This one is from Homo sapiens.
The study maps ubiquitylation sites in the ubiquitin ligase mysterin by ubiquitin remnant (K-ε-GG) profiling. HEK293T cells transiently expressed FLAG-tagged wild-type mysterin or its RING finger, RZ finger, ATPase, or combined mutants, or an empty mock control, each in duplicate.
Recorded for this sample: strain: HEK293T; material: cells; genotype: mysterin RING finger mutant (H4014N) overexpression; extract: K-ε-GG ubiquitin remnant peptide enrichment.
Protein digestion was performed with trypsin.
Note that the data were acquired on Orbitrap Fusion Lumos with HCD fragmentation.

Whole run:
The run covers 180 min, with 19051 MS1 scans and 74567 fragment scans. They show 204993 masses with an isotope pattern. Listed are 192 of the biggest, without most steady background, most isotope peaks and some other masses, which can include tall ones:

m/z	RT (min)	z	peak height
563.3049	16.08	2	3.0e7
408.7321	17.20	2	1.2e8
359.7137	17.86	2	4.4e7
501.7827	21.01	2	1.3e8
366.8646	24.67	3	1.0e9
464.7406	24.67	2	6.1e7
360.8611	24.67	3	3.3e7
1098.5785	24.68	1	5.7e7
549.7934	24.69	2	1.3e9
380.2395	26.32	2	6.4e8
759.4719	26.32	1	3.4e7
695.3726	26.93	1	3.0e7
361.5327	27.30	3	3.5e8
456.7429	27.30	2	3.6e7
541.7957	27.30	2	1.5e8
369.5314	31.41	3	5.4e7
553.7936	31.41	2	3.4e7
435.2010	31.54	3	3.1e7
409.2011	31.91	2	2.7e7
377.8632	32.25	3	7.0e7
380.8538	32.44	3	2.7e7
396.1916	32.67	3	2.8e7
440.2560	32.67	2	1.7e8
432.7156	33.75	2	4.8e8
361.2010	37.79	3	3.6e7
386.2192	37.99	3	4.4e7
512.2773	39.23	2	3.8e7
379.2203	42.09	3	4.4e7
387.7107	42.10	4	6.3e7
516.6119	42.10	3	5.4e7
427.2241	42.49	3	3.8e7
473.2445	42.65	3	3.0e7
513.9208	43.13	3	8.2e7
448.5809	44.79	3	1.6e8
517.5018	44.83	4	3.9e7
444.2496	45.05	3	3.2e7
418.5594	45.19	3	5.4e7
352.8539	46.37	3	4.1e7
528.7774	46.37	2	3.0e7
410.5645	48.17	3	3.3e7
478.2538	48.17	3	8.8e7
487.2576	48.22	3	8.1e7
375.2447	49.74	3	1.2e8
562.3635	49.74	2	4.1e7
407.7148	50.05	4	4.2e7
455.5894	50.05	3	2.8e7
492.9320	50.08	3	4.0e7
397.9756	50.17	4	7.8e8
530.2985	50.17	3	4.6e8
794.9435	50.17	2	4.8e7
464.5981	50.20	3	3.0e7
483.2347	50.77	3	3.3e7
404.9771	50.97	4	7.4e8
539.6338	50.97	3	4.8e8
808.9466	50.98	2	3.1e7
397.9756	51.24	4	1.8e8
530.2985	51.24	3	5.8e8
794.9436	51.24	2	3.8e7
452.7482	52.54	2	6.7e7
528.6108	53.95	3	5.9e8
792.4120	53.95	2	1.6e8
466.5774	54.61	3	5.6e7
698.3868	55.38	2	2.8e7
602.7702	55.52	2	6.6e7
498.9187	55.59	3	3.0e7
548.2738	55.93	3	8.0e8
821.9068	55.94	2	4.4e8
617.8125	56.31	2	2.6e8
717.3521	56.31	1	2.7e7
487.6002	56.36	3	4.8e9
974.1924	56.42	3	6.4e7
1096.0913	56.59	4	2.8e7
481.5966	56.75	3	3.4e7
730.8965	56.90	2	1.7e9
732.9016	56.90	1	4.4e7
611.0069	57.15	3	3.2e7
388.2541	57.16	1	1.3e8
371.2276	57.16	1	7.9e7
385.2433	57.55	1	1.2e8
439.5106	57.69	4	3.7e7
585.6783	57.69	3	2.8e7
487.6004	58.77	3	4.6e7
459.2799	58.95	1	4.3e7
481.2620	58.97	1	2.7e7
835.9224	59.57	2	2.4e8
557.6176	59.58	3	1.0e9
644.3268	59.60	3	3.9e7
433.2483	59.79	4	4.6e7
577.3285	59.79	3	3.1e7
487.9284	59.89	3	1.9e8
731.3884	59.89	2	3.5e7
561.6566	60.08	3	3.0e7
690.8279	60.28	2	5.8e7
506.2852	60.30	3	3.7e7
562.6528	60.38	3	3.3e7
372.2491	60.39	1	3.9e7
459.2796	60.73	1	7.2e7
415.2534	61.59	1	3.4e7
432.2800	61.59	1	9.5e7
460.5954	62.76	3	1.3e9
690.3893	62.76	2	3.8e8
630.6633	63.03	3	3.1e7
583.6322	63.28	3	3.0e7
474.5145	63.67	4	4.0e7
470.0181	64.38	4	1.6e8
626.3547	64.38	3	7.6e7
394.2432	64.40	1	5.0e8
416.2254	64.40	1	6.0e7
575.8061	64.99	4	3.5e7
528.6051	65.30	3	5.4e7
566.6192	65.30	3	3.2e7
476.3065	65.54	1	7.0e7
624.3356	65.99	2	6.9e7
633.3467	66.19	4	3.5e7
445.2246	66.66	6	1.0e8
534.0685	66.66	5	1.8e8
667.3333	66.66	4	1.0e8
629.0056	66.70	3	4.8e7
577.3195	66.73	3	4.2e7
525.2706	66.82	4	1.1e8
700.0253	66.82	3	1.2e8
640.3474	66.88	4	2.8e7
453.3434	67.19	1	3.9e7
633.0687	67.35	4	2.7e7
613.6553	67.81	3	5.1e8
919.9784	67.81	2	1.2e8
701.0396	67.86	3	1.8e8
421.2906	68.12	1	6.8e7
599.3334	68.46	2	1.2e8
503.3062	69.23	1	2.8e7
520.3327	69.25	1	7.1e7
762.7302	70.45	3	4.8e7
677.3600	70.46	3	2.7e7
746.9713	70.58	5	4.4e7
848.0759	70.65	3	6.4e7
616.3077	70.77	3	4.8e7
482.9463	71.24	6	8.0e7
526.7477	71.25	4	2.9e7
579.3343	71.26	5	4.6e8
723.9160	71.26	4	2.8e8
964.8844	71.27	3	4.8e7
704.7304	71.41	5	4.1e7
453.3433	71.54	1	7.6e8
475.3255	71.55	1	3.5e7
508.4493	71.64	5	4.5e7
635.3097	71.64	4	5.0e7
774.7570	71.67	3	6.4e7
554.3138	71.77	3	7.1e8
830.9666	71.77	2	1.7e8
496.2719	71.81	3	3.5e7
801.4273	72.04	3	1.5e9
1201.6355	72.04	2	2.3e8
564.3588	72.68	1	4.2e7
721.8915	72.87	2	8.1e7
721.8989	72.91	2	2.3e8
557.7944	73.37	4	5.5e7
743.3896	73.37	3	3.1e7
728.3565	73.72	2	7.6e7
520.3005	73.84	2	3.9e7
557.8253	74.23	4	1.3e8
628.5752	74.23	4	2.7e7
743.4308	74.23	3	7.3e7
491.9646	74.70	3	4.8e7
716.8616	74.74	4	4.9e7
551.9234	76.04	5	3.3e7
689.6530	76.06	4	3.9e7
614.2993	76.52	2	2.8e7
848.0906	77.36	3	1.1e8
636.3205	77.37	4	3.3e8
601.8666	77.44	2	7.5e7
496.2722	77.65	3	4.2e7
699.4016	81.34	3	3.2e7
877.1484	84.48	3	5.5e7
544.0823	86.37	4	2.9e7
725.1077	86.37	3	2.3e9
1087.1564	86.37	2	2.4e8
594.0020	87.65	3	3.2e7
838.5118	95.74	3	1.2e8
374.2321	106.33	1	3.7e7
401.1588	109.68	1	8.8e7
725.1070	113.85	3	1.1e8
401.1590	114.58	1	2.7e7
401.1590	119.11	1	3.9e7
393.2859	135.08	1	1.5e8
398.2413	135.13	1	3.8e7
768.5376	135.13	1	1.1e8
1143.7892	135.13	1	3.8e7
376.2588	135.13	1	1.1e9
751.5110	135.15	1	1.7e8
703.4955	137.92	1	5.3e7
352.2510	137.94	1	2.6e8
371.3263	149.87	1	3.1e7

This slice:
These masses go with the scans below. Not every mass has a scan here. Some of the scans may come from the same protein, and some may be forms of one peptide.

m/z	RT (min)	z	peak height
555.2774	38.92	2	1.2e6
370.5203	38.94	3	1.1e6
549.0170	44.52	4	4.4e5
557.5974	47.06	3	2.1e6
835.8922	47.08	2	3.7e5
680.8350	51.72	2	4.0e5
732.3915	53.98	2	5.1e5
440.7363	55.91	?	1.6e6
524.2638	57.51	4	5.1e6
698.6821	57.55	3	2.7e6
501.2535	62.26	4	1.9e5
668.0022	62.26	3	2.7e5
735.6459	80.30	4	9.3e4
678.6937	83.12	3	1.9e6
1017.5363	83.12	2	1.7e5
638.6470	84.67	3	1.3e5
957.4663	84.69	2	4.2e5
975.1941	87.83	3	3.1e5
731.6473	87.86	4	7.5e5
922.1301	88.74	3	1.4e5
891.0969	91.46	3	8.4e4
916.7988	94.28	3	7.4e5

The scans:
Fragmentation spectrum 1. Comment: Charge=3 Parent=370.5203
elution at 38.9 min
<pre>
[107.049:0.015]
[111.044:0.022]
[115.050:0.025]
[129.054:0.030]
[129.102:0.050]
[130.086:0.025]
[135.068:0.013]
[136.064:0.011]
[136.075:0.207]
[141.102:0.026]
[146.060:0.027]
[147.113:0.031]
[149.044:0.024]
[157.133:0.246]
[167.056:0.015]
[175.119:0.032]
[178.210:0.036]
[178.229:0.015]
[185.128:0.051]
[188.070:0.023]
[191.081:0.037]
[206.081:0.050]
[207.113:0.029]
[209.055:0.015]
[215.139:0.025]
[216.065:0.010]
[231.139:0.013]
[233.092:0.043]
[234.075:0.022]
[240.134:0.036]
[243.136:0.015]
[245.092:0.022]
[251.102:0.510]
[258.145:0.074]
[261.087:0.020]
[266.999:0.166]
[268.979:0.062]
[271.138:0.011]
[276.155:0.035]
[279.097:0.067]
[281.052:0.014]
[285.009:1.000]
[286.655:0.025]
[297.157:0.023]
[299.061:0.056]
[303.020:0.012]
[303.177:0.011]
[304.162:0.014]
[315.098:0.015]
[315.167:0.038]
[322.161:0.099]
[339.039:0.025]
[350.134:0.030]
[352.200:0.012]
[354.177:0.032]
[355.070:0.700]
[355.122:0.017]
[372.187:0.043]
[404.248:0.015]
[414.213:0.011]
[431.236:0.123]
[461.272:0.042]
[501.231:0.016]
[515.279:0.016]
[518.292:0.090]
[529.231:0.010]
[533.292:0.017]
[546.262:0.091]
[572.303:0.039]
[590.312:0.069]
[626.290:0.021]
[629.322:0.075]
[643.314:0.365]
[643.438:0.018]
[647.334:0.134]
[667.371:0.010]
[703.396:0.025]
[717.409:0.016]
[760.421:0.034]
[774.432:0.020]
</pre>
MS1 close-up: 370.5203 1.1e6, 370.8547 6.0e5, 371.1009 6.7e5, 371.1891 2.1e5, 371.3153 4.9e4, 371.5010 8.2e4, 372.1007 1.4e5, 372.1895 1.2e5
Interpreted peaks:
| m/z | ion |
|---|---|
| 147.113 | y1+ +K |
| 276.155 | y2+ +E |
| 518.292 | y3+ +K[GG] |
| 647.334 | y4+ +E |
| 760.421 | y5+ +L |
| 279.097 | b2+ +DY |
| 350.134 | b3+ +A |
| 129.102 | y1-H2O+ |
| 130.086 | y1-NH3+ |
| 258.145 | y2-H2O+ |
| 629.322 | y4-H2O+ |
| 315.167 | y4-H2O++ |
| 261.087 | b2-H2O+ |
| 251.102 | a2+ |
| 501.231 | EK[GG]E internal |
| 136.075 | immonium Y |
Candidate: DYALEK[GG]EK (99%)

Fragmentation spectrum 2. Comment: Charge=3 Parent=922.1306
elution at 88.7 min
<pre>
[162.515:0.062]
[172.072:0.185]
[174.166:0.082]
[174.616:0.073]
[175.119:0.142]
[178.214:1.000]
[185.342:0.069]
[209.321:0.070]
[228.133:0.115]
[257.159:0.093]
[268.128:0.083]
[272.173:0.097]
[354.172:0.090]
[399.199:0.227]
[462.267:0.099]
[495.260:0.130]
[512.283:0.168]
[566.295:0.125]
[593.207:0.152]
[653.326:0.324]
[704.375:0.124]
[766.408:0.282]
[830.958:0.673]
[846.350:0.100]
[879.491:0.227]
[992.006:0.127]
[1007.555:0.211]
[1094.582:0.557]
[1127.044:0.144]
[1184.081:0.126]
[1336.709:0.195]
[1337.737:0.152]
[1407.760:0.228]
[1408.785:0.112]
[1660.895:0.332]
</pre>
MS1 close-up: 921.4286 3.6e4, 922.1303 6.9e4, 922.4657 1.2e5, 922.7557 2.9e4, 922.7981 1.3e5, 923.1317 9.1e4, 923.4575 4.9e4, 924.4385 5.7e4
Interpreted peaks:
| m/z | ion |
|---|---|
| 175.119 | y1+ +R |
| 566.295 | y4+ +YID |
| 653.326 | y5+ +S |
| 766.408 | y6+ +L |
| 879.491 | y7+ +L |
| 1007.555 | y8+ +Q |
| 1094.582 | y9+ +S |
| 1336.709 | y10+ +K[GG] |
| 1407.760 | y11+ +A |
| 704.375 | y11++ |
| 1660.895 | y14+ +PGV |
| 830.958 | y14++ |
| 1127.044 | y19++ |
| 172.072 | b2+ +GN |
| 399.199 | b4+ +IN |
| 512.283 | b5+ +I |
| 268.128 | b3-NH3+ |
| 495.260 | b5-NH3+ |
| 257.159 | a3+ |
| 228.133 | NI internal |
Candidate: GNINIC[Carbamidomethyl]LM[Oxidation]GDPGVAK[GG]SQLLSYIDR (99%)

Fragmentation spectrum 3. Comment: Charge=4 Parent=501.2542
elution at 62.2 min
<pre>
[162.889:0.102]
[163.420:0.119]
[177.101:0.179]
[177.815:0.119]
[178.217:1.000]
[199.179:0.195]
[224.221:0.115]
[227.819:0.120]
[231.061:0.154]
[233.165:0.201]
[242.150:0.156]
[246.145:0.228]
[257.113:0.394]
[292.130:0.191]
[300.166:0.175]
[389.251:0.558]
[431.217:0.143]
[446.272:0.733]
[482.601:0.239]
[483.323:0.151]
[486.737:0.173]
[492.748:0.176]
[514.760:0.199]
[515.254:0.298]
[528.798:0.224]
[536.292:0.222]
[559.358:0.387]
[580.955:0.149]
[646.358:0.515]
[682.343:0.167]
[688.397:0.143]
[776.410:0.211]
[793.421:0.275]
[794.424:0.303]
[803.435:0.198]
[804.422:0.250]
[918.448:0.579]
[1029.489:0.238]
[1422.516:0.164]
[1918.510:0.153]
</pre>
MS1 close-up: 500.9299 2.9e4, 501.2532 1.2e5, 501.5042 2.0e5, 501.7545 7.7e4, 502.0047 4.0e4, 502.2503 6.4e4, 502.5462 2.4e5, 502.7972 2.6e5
Interpreted peaks:
| m/z | ion |
|---|---|
| 446.272 | y3+ +GK[GG]K |
| 559.358 | y4+ +L |
| 688.397 | y5+ +E |
| 803.435 | y6+ +D |
| 918.448 | y7+ +D |
| 389.251 | b3+ +KFL |
| 646.358 | b5+ +QE |
| 793.421 | b6+ +F |
| 1029.489 | y8-NH3+ |
| 514.760 | y8-H2O++ |
| 515.254 | y8-NH3++ |
| 776.410 | b6-NH3+ |
| 231.061 | DD internal |
| 242.150 | LQ internal |
| 292.130 | YQ internal |
| 300.166 | GK[GG] internal |
Candidate: KFLQEFYQDDELGK[GG]K (95%)

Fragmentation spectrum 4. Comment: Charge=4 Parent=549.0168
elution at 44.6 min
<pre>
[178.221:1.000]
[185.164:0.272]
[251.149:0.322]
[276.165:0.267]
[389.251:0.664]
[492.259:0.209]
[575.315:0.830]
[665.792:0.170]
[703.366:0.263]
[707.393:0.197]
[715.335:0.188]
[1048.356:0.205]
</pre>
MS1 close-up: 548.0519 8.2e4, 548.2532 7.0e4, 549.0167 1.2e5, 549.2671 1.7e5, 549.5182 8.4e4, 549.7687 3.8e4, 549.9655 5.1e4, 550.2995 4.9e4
Interpreted peaks:
| m/z | ion |
|---|---|
| 276.165 | y2+ +TR |
| 389.251 | y3+ +L |
| 575.315 | y5+ +GE |
| 703.366 | y7+ +GA |
| 185.164 | a2+ |
Candidate: IVK[GG]MNKSEDDESGAGELTR (30%); IVKMNK[GG]SEDDESGAGELTR (30%); anything else (40%)

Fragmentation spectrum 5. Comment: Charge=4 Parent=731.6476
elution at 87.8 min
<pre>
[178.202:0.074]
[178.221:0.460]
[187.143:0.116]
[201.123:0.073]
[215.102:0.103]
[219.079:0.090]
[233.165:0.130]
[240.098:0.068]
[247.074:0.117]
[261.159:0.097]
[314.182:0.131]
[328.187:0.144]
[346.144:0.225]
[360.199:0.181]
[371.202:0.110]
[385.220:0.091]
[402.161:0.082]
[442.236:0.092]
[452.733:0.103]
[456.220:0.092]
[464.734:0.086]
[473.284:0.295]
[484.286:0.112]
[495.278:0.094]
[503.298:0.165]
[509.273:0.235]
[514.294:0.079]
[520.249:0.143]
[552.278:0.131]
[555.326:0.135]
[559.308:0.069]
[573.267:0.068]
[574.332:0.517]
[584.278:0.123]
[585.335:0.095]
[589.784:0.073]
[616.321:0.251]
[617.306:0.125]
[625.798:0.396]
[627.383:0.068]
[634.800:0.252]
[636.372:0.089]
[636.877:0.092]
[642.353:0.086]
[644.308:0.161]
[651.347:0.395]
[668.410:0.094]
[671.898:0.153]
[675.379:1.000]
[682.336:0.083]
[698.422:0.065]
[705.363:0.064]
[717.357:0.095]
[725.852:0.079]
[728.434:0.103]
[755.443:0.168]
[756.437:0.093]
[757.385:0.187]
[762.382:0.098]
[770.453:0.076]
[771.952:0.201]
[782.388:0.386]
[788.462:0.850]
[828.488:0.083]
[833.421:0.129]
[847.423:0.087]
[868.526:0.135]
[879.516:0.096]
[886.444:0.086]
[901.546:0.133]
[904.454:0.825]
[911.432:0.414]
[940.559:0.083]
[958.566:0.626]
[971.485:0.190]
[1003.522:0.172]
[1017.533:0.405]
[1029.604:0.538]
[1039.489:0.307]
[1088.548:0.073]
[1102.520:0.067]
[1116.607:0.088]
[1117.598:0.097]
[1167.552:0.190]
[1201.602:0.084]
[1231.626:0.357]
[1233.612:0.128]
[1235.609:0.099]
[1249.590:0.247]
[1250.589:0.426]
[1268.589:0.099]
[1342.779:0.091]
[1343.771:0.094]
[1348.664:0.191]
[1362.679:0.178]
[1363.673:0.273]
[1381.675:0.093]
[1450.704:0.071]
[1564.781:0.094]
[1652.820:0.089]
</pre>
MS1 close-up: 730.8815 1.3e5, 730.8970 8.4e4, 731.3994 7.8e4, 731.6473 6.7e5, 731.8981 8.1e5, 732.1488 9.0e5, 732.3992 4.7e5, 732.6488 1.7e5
Interpreted peaks:
| m/z | ion |
|---|---|
| 360.199 | y3+ +NAR |
| 473.284 | y4+ +L |
| 574.332 | y5+ +T |
| 675.379 | y6+ +T |
| 788.462 | y7+ +L |
| 901.546 | y8+ +I |
| 958.566 | y9+ +G |
| 1029.604 | y10+ +A |
| 636.372 | y11++ +K[GG] |
| 1342.779 | y12+ +A |
| 671.898 | y12++ |
| 728.434 | y13++ +I |
| 771.952 | y14++ +S |
| 828.488 | y15++ +I |
| 552.278 | b5+ |
| 651.347 | b6+ +V |
| 782.388 | b7+ +M |
| 911.432 | b8+ +E |
| 456.220 | b8++ |
| 1039.489 | b9+ +Q |
| 520.249 | b9++ |
| 1167.552 | b10+ +Q |
| 584.278 | b10++ |
| 1268.589 | b11+ +T |
| 634.800 | b11++ |
| 1381.675 | b12+ +I |
| 1652.820 | b15+ +SIA |
| 770.453 | y7-H2O+ |
| 940.559 | y9-H2O+ |
| 1250.589 | b11-H2O+ |
| 625.798 | b11-H2O++ |
| 1363.673 | b12-H2O+ |
| 682.336 | b12-H2O++ |
| 1450.704 | b13-H2O+ |
| 725.852 | b13-H2O++ |
| 1564.781 | b14-NH3+ |
| 201.123 | IS internal |
| 314.182 | AK[GG] internal |
| 371.202 | K[GG]AG internal |
| 385.220 | AK[GG]A internal |
| 484.286 | K[GG]AGI internal |
| 636.877 | y11++ isotope |
| 1343.771 | y12+ isotope |
Candidate: TAIHEVMEQQTISIAK[GG]AGILTTLNAR (99%)

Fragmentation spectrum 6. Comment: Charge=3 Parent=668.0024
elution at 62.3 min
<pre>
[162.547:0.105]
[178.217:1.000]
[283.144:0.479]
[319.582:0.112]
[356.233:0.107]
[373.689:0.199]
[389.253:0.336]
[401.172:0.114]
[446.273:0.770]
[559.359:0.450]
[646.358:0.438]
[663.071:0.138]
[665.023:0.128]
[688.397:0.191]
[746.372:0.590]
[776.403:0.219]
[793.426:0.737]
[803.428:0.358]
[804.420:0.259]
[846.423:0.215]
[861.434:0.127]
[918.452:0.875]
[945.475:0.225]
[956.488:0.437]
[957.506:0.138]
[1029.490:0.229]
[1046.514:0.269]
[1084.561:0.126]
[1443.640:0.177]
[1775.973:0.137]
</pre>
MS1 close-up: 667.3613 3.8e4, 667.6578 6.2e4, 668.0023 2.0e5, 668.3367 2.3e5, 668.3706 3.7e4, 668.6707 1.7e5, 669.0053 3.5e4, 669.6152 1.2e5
The same neutral mass as scan 3, in a different charge state and at about the same time. The peaks in common include scan 3's b3+, b5+, b6+, y3+, y4+, y5+, y6+ and y7+.
Interpreted peaks:
| m/z | ion |
|---|---|
| 446.273 | y3+ +GK[GG]K |
| 559.359 | y4+ +L |
| 688.397 | y5+ +E |
| 803.428 | y6+ +D |
| 918.452 | y7+ +D |
| 1046.514 | y8+ +Q |
| 389.253 | b3+ +KFL |
| 646.358 | b5+ +QE |
| 793.426 | b6+ +F |
| 956.488 | b7+ +Y |
| 1084.561 | b8+ +Q |
| 1443.640 | b11+ +DDE |
| 1029.490 | y8-NH3+ |
| 776.403 | b6-NH3+ |
Candidate: KFLQEFYQDDELGK[GG]K (90%); KFLQEFYQDDELGKK[GG] (5%)

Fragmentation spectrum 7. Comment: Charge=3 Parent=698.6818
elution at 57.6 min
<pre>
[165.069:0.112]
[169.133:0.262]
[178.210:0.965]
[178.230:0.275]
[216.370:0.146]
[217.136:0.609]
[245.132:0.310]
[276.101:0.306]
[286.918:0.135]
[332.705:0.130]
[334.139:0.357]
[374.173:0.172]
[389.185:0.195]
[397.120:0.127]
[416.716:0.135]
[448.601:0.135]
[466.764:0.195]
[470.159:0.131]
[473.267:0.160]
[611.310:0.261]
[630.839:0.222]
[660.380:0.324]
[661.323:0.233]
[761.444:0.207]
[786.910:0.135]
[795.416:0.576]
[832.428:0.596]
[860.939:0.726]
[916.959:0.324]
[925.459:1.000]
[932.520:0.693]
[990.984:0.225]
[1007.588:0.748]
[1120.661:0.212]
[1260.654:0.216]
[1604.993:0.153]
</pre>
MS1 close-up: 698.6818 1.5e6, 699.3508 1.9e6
Interpreted peaks:
| m/z | ion |
|---|---|
| 660.380 | y6+ |
| 832.428 | y8+ +GD |
| 416.716 | y8++ |
| 1260.654 | y12+ |
| 630.839 | y12++ |
| 795.416 | y14++ +SK[GG] |
| 860.939 | y15++ +M |
| 925.459 | y16++ +E |
| 990.984 | y17++ +M |
| 245.132 | b2+ +LM |
| 374.173 | b3+ +E |
| 786.910 | y14-NH3++ |
| 217.136 | a2+ |
Candidate: LMEMSK[GG]DSLLGDKGQTAR (90%)

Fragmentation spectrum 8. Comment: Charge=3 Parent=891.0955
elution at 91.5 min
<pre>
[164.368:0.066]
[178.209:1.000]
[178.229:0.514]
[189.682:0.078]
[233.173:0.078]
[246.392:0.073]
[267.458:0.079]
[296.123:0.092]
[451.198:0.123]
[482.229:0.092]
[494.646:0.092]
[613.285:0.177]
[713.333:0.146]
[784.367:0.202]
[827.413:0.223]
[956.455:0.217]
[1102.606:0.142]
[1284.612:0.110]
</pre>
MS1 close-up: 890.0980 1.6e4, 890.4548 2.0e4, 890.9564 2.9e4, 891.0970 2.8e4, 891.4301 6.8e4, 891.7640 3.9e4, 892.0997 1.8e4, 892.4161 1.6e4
Interpreted peaks:
| m/z | ion |
|---|---|
| 451.198 | y3+ +EM[Oxidation]R |
| 713.333 | y5+ +YV |
| 784.367 | y6+ +A |
| 956.455 | y8+ +TA |
| 827.413 | b6+ |
| 613.285 | PESLAD internal |
Candidate: EK[GG]QPMVPESLADYITAAYVEM[Oxidation]R (60%); anything else (40%)

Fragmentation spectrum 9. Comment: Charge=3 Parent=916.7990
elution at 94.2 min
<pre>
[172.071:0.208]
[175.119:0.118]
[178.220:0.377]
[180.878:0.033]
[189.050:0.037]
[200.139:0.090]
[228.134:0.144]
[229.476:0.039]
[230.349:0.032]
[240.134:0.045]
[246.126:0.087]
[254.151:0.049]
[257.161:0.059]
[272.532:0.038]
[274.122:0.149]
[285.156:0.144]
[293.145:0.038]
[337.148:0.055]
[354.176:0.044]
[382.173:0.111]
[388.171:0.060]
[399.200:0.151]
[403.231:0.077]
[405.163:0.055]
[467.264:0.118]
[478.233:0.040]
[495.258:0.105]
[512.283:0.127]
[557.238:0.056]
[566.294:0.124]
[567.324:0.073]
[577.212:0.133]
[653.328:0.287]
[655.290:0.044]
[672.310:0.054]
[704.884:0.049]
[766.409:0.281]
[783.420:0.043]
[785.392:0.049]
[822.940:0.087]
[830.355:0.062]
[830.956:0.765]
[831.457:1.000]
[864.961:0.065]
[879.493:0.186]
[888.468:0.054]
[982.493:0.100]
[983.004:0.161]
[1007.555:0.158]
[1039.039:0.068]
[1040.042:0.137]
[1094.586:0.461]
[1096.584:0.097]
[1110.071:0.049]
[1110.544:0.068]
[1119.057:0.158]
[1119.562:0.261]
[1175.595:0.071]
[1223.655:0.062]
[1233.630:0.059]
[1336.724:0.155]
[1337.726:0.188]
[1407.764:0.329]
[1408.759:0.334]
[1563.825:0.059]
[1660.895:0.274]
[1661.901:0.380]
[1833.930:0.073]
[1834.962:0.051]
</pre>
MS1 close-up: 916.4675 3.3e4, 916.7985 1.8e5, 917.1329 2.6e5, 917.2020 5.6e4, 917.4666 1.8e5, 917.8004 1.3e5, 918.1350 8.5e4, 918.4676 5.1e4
Relative to scan 2, this peptide measures about 15.99 Da lighter. Shared peaks include that scan's y6+, y7+, y8+, y9+, y10+, y11+, y14+ and y14++. Moved by the same mass, divided by the ion's charge: scan 2's y19++ to 1119.057.
Interpreted peaks:
| m/z | ion |
|---|---|
| 175.119 | y1+ +R |
| 403.231 | y3+ +ID |
| 566.294 | y4+ +Y |
| 653.328 | y5+ +S |
| 766.409 | y6+ +L |
| 879.493 | y7+ +L |
| 1007.555 | y8+ +Q |
| 1094.586 | y9+ +S |
| 1336.724 | y10+ +K[GG] |
| 1407.764 | y11+ +A |
| 1660.895 | y14+ +PGV |
| 830.956 | y14++ |
| 888.468 | y15++ +D |
| 982.493 | y17++ +MG |
| 1039.039 | y18++ +L |
| 1119.057 | y19++ +C[Carbamidomethyl] |
| 1175.595 | y20++ +I |
| 172.071 | b2+ +GN |
| 285.156 | b3+ +I |
| 399.200 | b4+ +N |
| 512.283 | b5+ +I |
| 672.310 | b6+ +C[Carbamidomethyl] |
| 785.392 | b7+ +L |
| 1110.544 | y19-NH3++ |
| 382.173 | b4-NH3+ |
| 495.258 | b5-NH3+ |
| 655.290 | b6-NH3+ |
| 257.161 | a3+ |
| 200.139 | NI-CO internal |
| 228.134 | NI internal |
| 246.126 | IC[Carbamidomethyl]-CO internal |
| 254.151 | PGV internal |
| 274.122 | IC[Carbamidomethyl] internal |
| 405.163 | C[Carbamidomethyl]LM internal |
| 567.324 | PGVAK[GG] internal |
| 831.457 | y14++ isotope |
| 1119.562 | y19++ isotope |
| 1337.726 | y10+ isotope |
| 1408.759 | y11+ isotope |
| 1661.901 | y14+ isotope |
Candidate: GNINIC[Carbamidomethyl]LMGDPGVAK[GG]SQLLSYIDR (99%)

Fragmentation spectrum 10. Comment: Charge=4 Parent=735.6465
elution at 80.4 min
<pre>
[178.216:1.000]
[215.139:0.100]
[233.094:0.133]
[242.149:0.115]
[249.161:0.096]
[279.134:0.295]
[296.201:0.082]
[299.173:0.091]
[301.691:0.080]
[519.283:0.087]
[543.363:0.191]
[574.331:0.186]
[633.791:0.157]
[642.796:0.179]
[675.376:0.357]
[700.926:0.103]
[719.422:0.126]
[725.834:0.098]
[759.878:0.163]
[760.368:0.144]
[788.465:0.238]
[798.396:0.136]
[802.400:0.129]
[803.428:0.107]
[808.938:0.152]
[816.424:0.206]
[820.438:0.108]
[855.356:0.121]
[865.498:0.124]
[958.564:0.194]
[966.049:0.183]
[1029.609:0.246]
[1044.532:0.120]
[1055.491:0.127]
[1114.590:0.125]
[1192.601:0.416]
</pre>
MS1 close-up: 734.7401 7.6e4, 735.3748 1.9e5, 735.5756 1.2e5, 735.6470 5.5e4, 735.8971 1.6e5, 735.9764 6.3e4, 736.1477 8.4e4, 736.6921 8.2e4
Compared with scan 5, the neutral mass is about 16.00 Da heavier. Recurring here: scan 5's y5+, y6+, y7+, y9+ and y10+. Moved by the same mass, divided by the ion's charge: that scan's b7+ to 798.396, b9+ to 1055.491, b11++ to 642.796.
Interpreted peaks:
| m/z | ion |
|---|---|
| 574.331 | y5+ |
| 675.376 | y6+ +T |
| 788.465 | y7+ +L |
| 958.564 | y9+ +GI |
| 1029.609 | y10+ +A |
| 798.396 | b7+ |
| 1055.491 | b9+ +EQ |
| 642.796 | b11++ +QT |
| 719.422 | y13-H2O++ |
| 633.791 | b11-H2O++ |
| 242.149 | AGI internal |
| 299.173 | LNA internal |
Candidate: TAIHEVM[Oxidation]EQQTISIAK[GG]AGILTTLNAR (90%)

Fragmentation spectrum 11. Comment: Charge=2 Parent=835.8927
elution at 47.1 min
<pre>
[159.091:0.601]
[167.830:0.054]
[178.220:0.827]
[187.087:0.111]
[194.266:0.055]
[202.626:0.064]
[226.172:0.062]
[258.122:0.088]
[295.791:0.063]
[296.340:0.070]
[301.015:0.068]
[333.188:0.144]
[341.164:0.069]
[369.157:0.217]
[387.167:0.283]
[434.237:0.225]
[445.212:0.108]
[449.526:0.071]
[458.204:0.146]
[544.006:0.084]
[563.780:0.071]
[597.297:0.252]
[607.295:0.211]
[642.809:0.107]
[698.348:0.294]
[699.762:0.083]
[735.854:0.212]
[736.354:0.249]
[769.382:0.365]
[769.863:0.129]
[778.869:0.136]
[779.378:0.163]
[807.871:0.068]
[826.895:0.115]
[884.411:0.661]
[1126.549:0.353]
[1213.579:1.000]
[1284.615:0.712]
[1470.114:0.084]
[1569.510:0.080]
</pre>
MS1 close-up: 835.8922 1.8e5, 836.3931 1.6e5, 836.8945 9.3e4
Interpreted peaks:
| m/z | ion |
|---|---|
| 333.188 | y3+ +SAR |
| 434.237 | y4+ +T |
| 597.297 | y5+ +Y |
| 698.348 | y6+ +T |
| 769.382 | y7+ +A |
| 884.411 | y8+ +D |
| 1126.549 | y9+ +K[GG] |
| 563.780 | y9++ |
| 1213.579 | y10+ +S |
| 607.295 | y10++ |
| 1284.615 | y11+ +A |
| 642.809 | y11++ |
| 735.854 | y12++ +W |
| 387.167 | b3+ +EAW |
| 458.204 | b4+ +A |
| 369.157 | b3-H2O+ |
| 826.895 | precursor-H2O++ |
| 258.122 | AW internal |
| 159.091 | immonium W |
| 736.354 | y12++ isotope |
Candidate: EAWASK[GG]DATYTSAR (99%)

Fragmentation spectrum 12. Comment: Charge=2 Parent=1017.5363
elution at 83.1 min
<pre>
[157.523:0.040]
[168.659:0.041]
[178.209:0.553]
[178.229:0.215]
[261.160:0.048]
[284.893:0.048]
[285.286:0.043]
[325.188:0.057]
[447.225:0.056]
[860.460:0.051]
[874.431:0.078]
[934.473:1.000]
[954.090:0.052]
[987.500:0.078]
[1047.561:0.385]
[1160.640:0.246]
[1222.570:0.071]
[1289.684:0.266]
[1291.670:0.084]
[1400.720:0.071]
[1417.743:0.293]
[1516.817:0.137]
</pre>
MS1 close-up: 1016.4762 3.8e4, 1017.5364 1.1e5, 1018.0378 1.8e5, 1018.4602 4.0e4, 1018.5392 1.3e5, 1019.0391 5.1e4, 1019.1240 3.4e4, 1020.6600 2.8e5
Interpreted peaks:
| m/z | ion |
|---|---|
| 934.473 | y6+ |
| 1047.561 | y7+ +L |
| 1160.640 | y8+ +L |
| 1289.684 | y9+ +E |
| 1417.743 | y10+ +Q |
| 1516.817 | y11+ +V |
| 261.160 | b2+ +LF |
| 447.225 | b4+ +AD |
| 874.431 | b8+ |
| 1400.720 | y10-NH3+ |
Candidate: LFADAVQELLPQYK[GG]ER (99%)

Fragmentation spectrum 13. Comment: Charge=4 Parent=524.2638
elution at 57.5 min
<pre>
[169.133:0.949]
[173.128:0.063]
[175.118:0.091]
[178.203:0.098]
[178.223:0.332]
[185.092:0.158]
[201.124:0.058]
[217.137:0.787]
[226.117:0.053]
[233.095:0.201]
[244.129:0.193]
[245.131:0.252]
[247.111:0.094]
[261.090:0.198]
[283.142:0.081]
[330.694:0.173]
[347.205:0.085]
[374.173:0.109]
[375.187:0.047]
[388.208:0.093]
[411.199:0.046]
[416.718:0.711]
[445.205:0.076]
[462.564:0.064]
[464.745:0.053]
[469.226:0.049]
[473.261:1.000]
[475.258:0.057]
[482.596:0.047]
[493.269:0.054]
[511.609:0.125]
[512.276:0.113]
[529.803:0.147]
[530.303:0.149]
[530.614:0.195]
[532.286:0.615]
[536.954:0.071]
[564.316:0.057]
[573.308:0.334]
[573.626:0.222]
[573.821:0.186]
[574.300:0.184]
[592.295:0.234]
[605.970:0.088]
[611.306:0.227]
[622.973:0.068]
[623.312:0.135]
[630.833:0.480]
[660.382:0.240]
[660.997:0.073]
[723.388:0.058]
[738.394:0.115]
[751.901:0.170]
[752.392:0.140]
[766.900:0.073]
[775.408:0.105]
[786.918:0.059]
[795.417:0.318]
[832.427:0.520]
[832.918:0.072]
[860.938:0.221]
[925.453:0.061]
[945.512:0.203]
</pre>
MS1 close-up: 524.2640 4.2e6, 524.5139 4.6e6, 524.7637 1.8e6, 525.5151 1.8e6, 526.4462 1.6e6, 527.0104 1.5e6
The same neutral mass as scan 7, in a different charge state and at about the same time. The peaks in common include that scan's b3+, y6+, y8+, y8++, y12++, y14++, y15++ and y16++.
Interpreted peaks:
| m/z | ion |
|---|---|
| 175.118 | y1+ +R |
| 347.205 | y3+ +TA |
| 475.258 | y4+ +Q |
| 532.286 | y5+ +G |
| 660.382 | y6+ +K |
| 330.694 | y6++ |
| 775.408 | y7+ +D |
| 388.208 | y7++ |
| 832.427 | y8+ +G |
| 416.718 | y8++ |
| 945.512 | y9+ +L |
| 473.261 | y9++ |
| 529.803 | y10++ +L |
| 630.833 | y12++ +DS |
| 751.901 | y13++ +K[GG] |
| 795.417 | y14++ +S |
| 530.614 | y14+++ |
| 860.938 | y15++ +M |
| 574.300 | y15+++ |
| 925.453 | y16++ +E |
| 660.997 | y17+++ +M |
| 245.131 | b2+ +LM |
| 374.173 | b3+ +E |
| 464.745 | y9-NH3++ |
| 564.316 | y11-H2O++ |
| 217.137 | a2+ |
| 173.128 | SL-CO internal |
| 201.124 | SL internal |
| 233.095 | ME-CO internal |
| 244.129 | DK internal |
| 261.090 | ME internal |
| 445.205 | SK[GG]D internal |
| 530.303 | y10++ isotope |
Candidate: LMEMSK[GG]DSLLGDKGQTAR (99%)

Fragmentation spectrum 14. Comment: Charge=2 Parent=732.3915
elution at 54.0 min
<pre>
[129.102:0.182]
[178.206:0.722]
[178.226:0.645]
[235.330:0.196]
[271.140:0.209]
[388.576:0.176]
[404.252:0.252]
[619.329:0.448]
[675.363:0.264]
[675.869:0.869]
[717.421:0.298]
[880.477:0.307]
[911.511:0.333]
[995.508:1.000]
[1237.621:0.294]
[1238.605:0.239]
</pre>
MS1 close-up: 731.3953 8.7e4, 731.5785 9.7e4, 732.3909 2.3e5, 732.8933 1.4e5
Interpreted peaks:
| m/z | ion |
|---|---|
| 404.252 | y3+ +KEK |
| 717.421 | y6+ +ALE |
| 880.477 | y7+ +Y |
| 995.508 | y8+ +D |
| 1237.621 | y9+ +K[GG] |
| 619.329 | y9++ |
| 675.869 | y10++ +L |
| 129.102 | y1-H2O+ |
Candidate: [Acetyl]-ALK[GG]DYALEKEK (99%)

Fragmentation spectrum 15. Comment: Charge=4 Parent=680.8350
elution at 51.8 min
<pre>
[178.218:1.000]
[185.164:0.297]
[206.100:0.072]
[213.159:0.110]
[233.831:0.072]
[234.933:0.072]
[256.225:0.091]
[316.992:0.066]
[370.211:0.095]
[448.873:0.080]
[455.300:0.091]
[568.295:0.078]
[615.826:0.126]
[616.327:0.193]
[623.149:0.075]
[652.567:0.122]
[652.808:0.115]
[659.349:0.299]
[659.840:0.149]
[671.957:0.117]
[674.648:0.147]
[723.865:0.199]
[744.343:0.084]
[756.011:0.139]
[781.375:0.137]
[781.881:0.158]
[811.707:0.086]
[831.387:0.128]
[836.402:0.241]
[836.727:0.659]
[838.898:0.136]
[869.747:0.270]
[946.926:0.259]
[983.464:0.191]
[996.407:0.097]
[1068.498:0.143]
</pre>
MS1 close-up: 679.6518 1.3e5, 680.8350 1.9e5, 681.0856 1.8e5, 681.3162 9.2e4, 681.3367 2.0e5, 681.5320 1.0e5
Interpreted peaks:
| m/z | ion |
|---|---|
| 615.826 | y11++ |
| 659.349 | y12++ +S |
| 723.865 | y13++ +E |
| 781.375 | y14++ +D |
| 838.898 | y15++ +D |
| 946.926 | y17++ +SE |
| 756.011 | y20+++ +MNK |
| 836.727 | y21+++ +K[GG] |
| 869.747 | y22+++ +V |
| 652.567 | y22++++ |
| 213.159 | b2+ +IV |
| 455.300 | b3+ +K[GG] |
| 811.707 | b21+++ |
| 185.164 | a2+ |
| 616.327 | K[GG]MNK internal |
| 781.881 | y14++ isotope |
Candidate: IVK[GG]MNKSEDDESGAGELTREELR (80%); IVKMNK[GG]SEDDESGAGELTREELR (10%)

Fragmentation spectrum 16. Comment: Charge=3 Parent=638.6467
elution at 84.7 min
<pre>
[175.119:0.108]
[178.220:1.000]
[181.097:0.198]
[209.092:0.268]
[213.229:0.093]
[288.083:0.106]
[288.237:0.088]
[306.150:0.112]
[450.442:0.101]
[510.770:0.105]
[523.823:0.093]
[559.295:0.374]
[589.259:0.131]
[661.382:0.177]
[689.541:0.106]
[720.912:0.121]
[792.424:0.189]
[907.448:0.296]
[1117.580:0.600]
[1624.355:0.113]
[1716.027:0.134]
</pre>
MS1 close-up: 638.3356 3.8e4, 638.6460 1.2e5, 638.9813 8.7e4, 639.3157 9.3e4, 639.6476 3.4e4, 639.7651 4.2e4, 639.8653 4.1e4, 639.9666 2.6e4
Interpreted peaks:
| m/z | ion |
|---|---|
| 175.119 | y1+ +R |
| 661.382 | y4+ +K[GG]LM |
| 792.424 | y5+ +M |
| 907.448 | y6+ +D |
| 510.770 | y7++ +L |
| 1117.580 | y8+ +P |
| 559.295 | y8++ |
| 209.092 | b2+ +[Gln->pyro-Glu]-QP |
| 181.097 | a2+ |
| 589.259 | PSQFE internal |
Candidate: [Gln->pyro-Glu]-QPPSQFEPLDMK[GG]LMR (99%)

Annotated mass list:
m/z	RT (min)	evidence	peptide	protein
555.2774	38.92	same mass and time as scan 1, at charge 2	DYALEK[GG]EK	MCM7
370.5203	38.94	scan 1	DYALEK[GG]EK	MCM7
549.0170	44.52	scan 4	IVK[GG]MNKSEDDESGAGELTR (only a guess)	MCM7, if the peptide is right
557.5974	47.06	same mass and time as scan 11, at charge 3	EAWASK[GG]DATYTSAR	MCM7
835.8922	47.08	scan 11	EAWASK[GG]DATYTSAR	MCM7
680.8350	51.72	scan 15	IVK[GG]MNKSEDDESGAGELTREELR (site uncertain)	MCM7
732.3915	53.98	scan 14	[Acetyl]-ALK[GG]DYALEKEK	MCM7
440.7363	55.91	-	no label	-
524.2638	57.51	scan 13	LMEMSK[GG]DSLLGDKGQTAR	MCM7
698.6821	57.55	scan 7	LMEMSK[GG]DSLLGDKGQTAR	MCM7
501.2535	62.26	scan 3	KFLQEFYQDDELGK[GG]K	MCM7
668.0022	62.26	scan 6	KFLQEFYQDDELGK[GG]K (site uncertain)	MCM7
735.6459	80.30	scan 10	TAIHEVM[Oxidation]EQQTISIAK[GG]AGILTTLNAR	MCM7
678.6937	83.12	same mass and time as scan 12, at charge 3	LFADAVQELLPQYK[GG]ER	MCM7
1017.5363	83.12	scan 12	LFADAVQELLPQYK[GG]ER	MCM7
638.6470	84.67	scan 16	[Gln->pyro-Glu]-QPPSQFEPLDMK[GG]LMR	MCM7
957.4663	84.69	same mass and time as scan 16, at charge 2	[Gln->pyro-Glu]-QPPSQFEPLDMK[GG]LMR	MCM7
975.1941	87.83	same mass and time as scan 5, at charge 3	TAIHEVMEQQTISIAK[GG]AGILTTLNAR	MCM7
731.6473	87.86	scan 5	TAIHEVMEQQTISIAK[GG]AGILTTLNAR	MCM7
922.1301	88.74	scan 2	GNINIC[Carbamidomethyl]LM[Oxidation]GDPGVAK[GG]SQLLSYIDR	MCM7
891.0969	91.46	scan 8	EK[GG]QPMVPESLADYITAAYVEM[Oxidation]R (uncertain)	MCM7, if the peptide is right
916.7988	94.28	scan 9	GNINIC[Carbamidomethyl]LMGDPGVAK[GG]SQLLSYIDR	MCM7

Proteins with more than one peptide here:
- Scans 1, 2, 3, 5, 6, 7, 9, 10, 11, 12, 13, 14, 15 and 16: 10 peptides of DNA replication licensing factor MCM7 (MCM7, P33993). These scans cover residues 2-12, 15-29, 76-91, 303-325, 373-396, 456-481, 546-560, 591-604 and 636-653 of its 719 residues. Scans 4 and 8 may belong here too.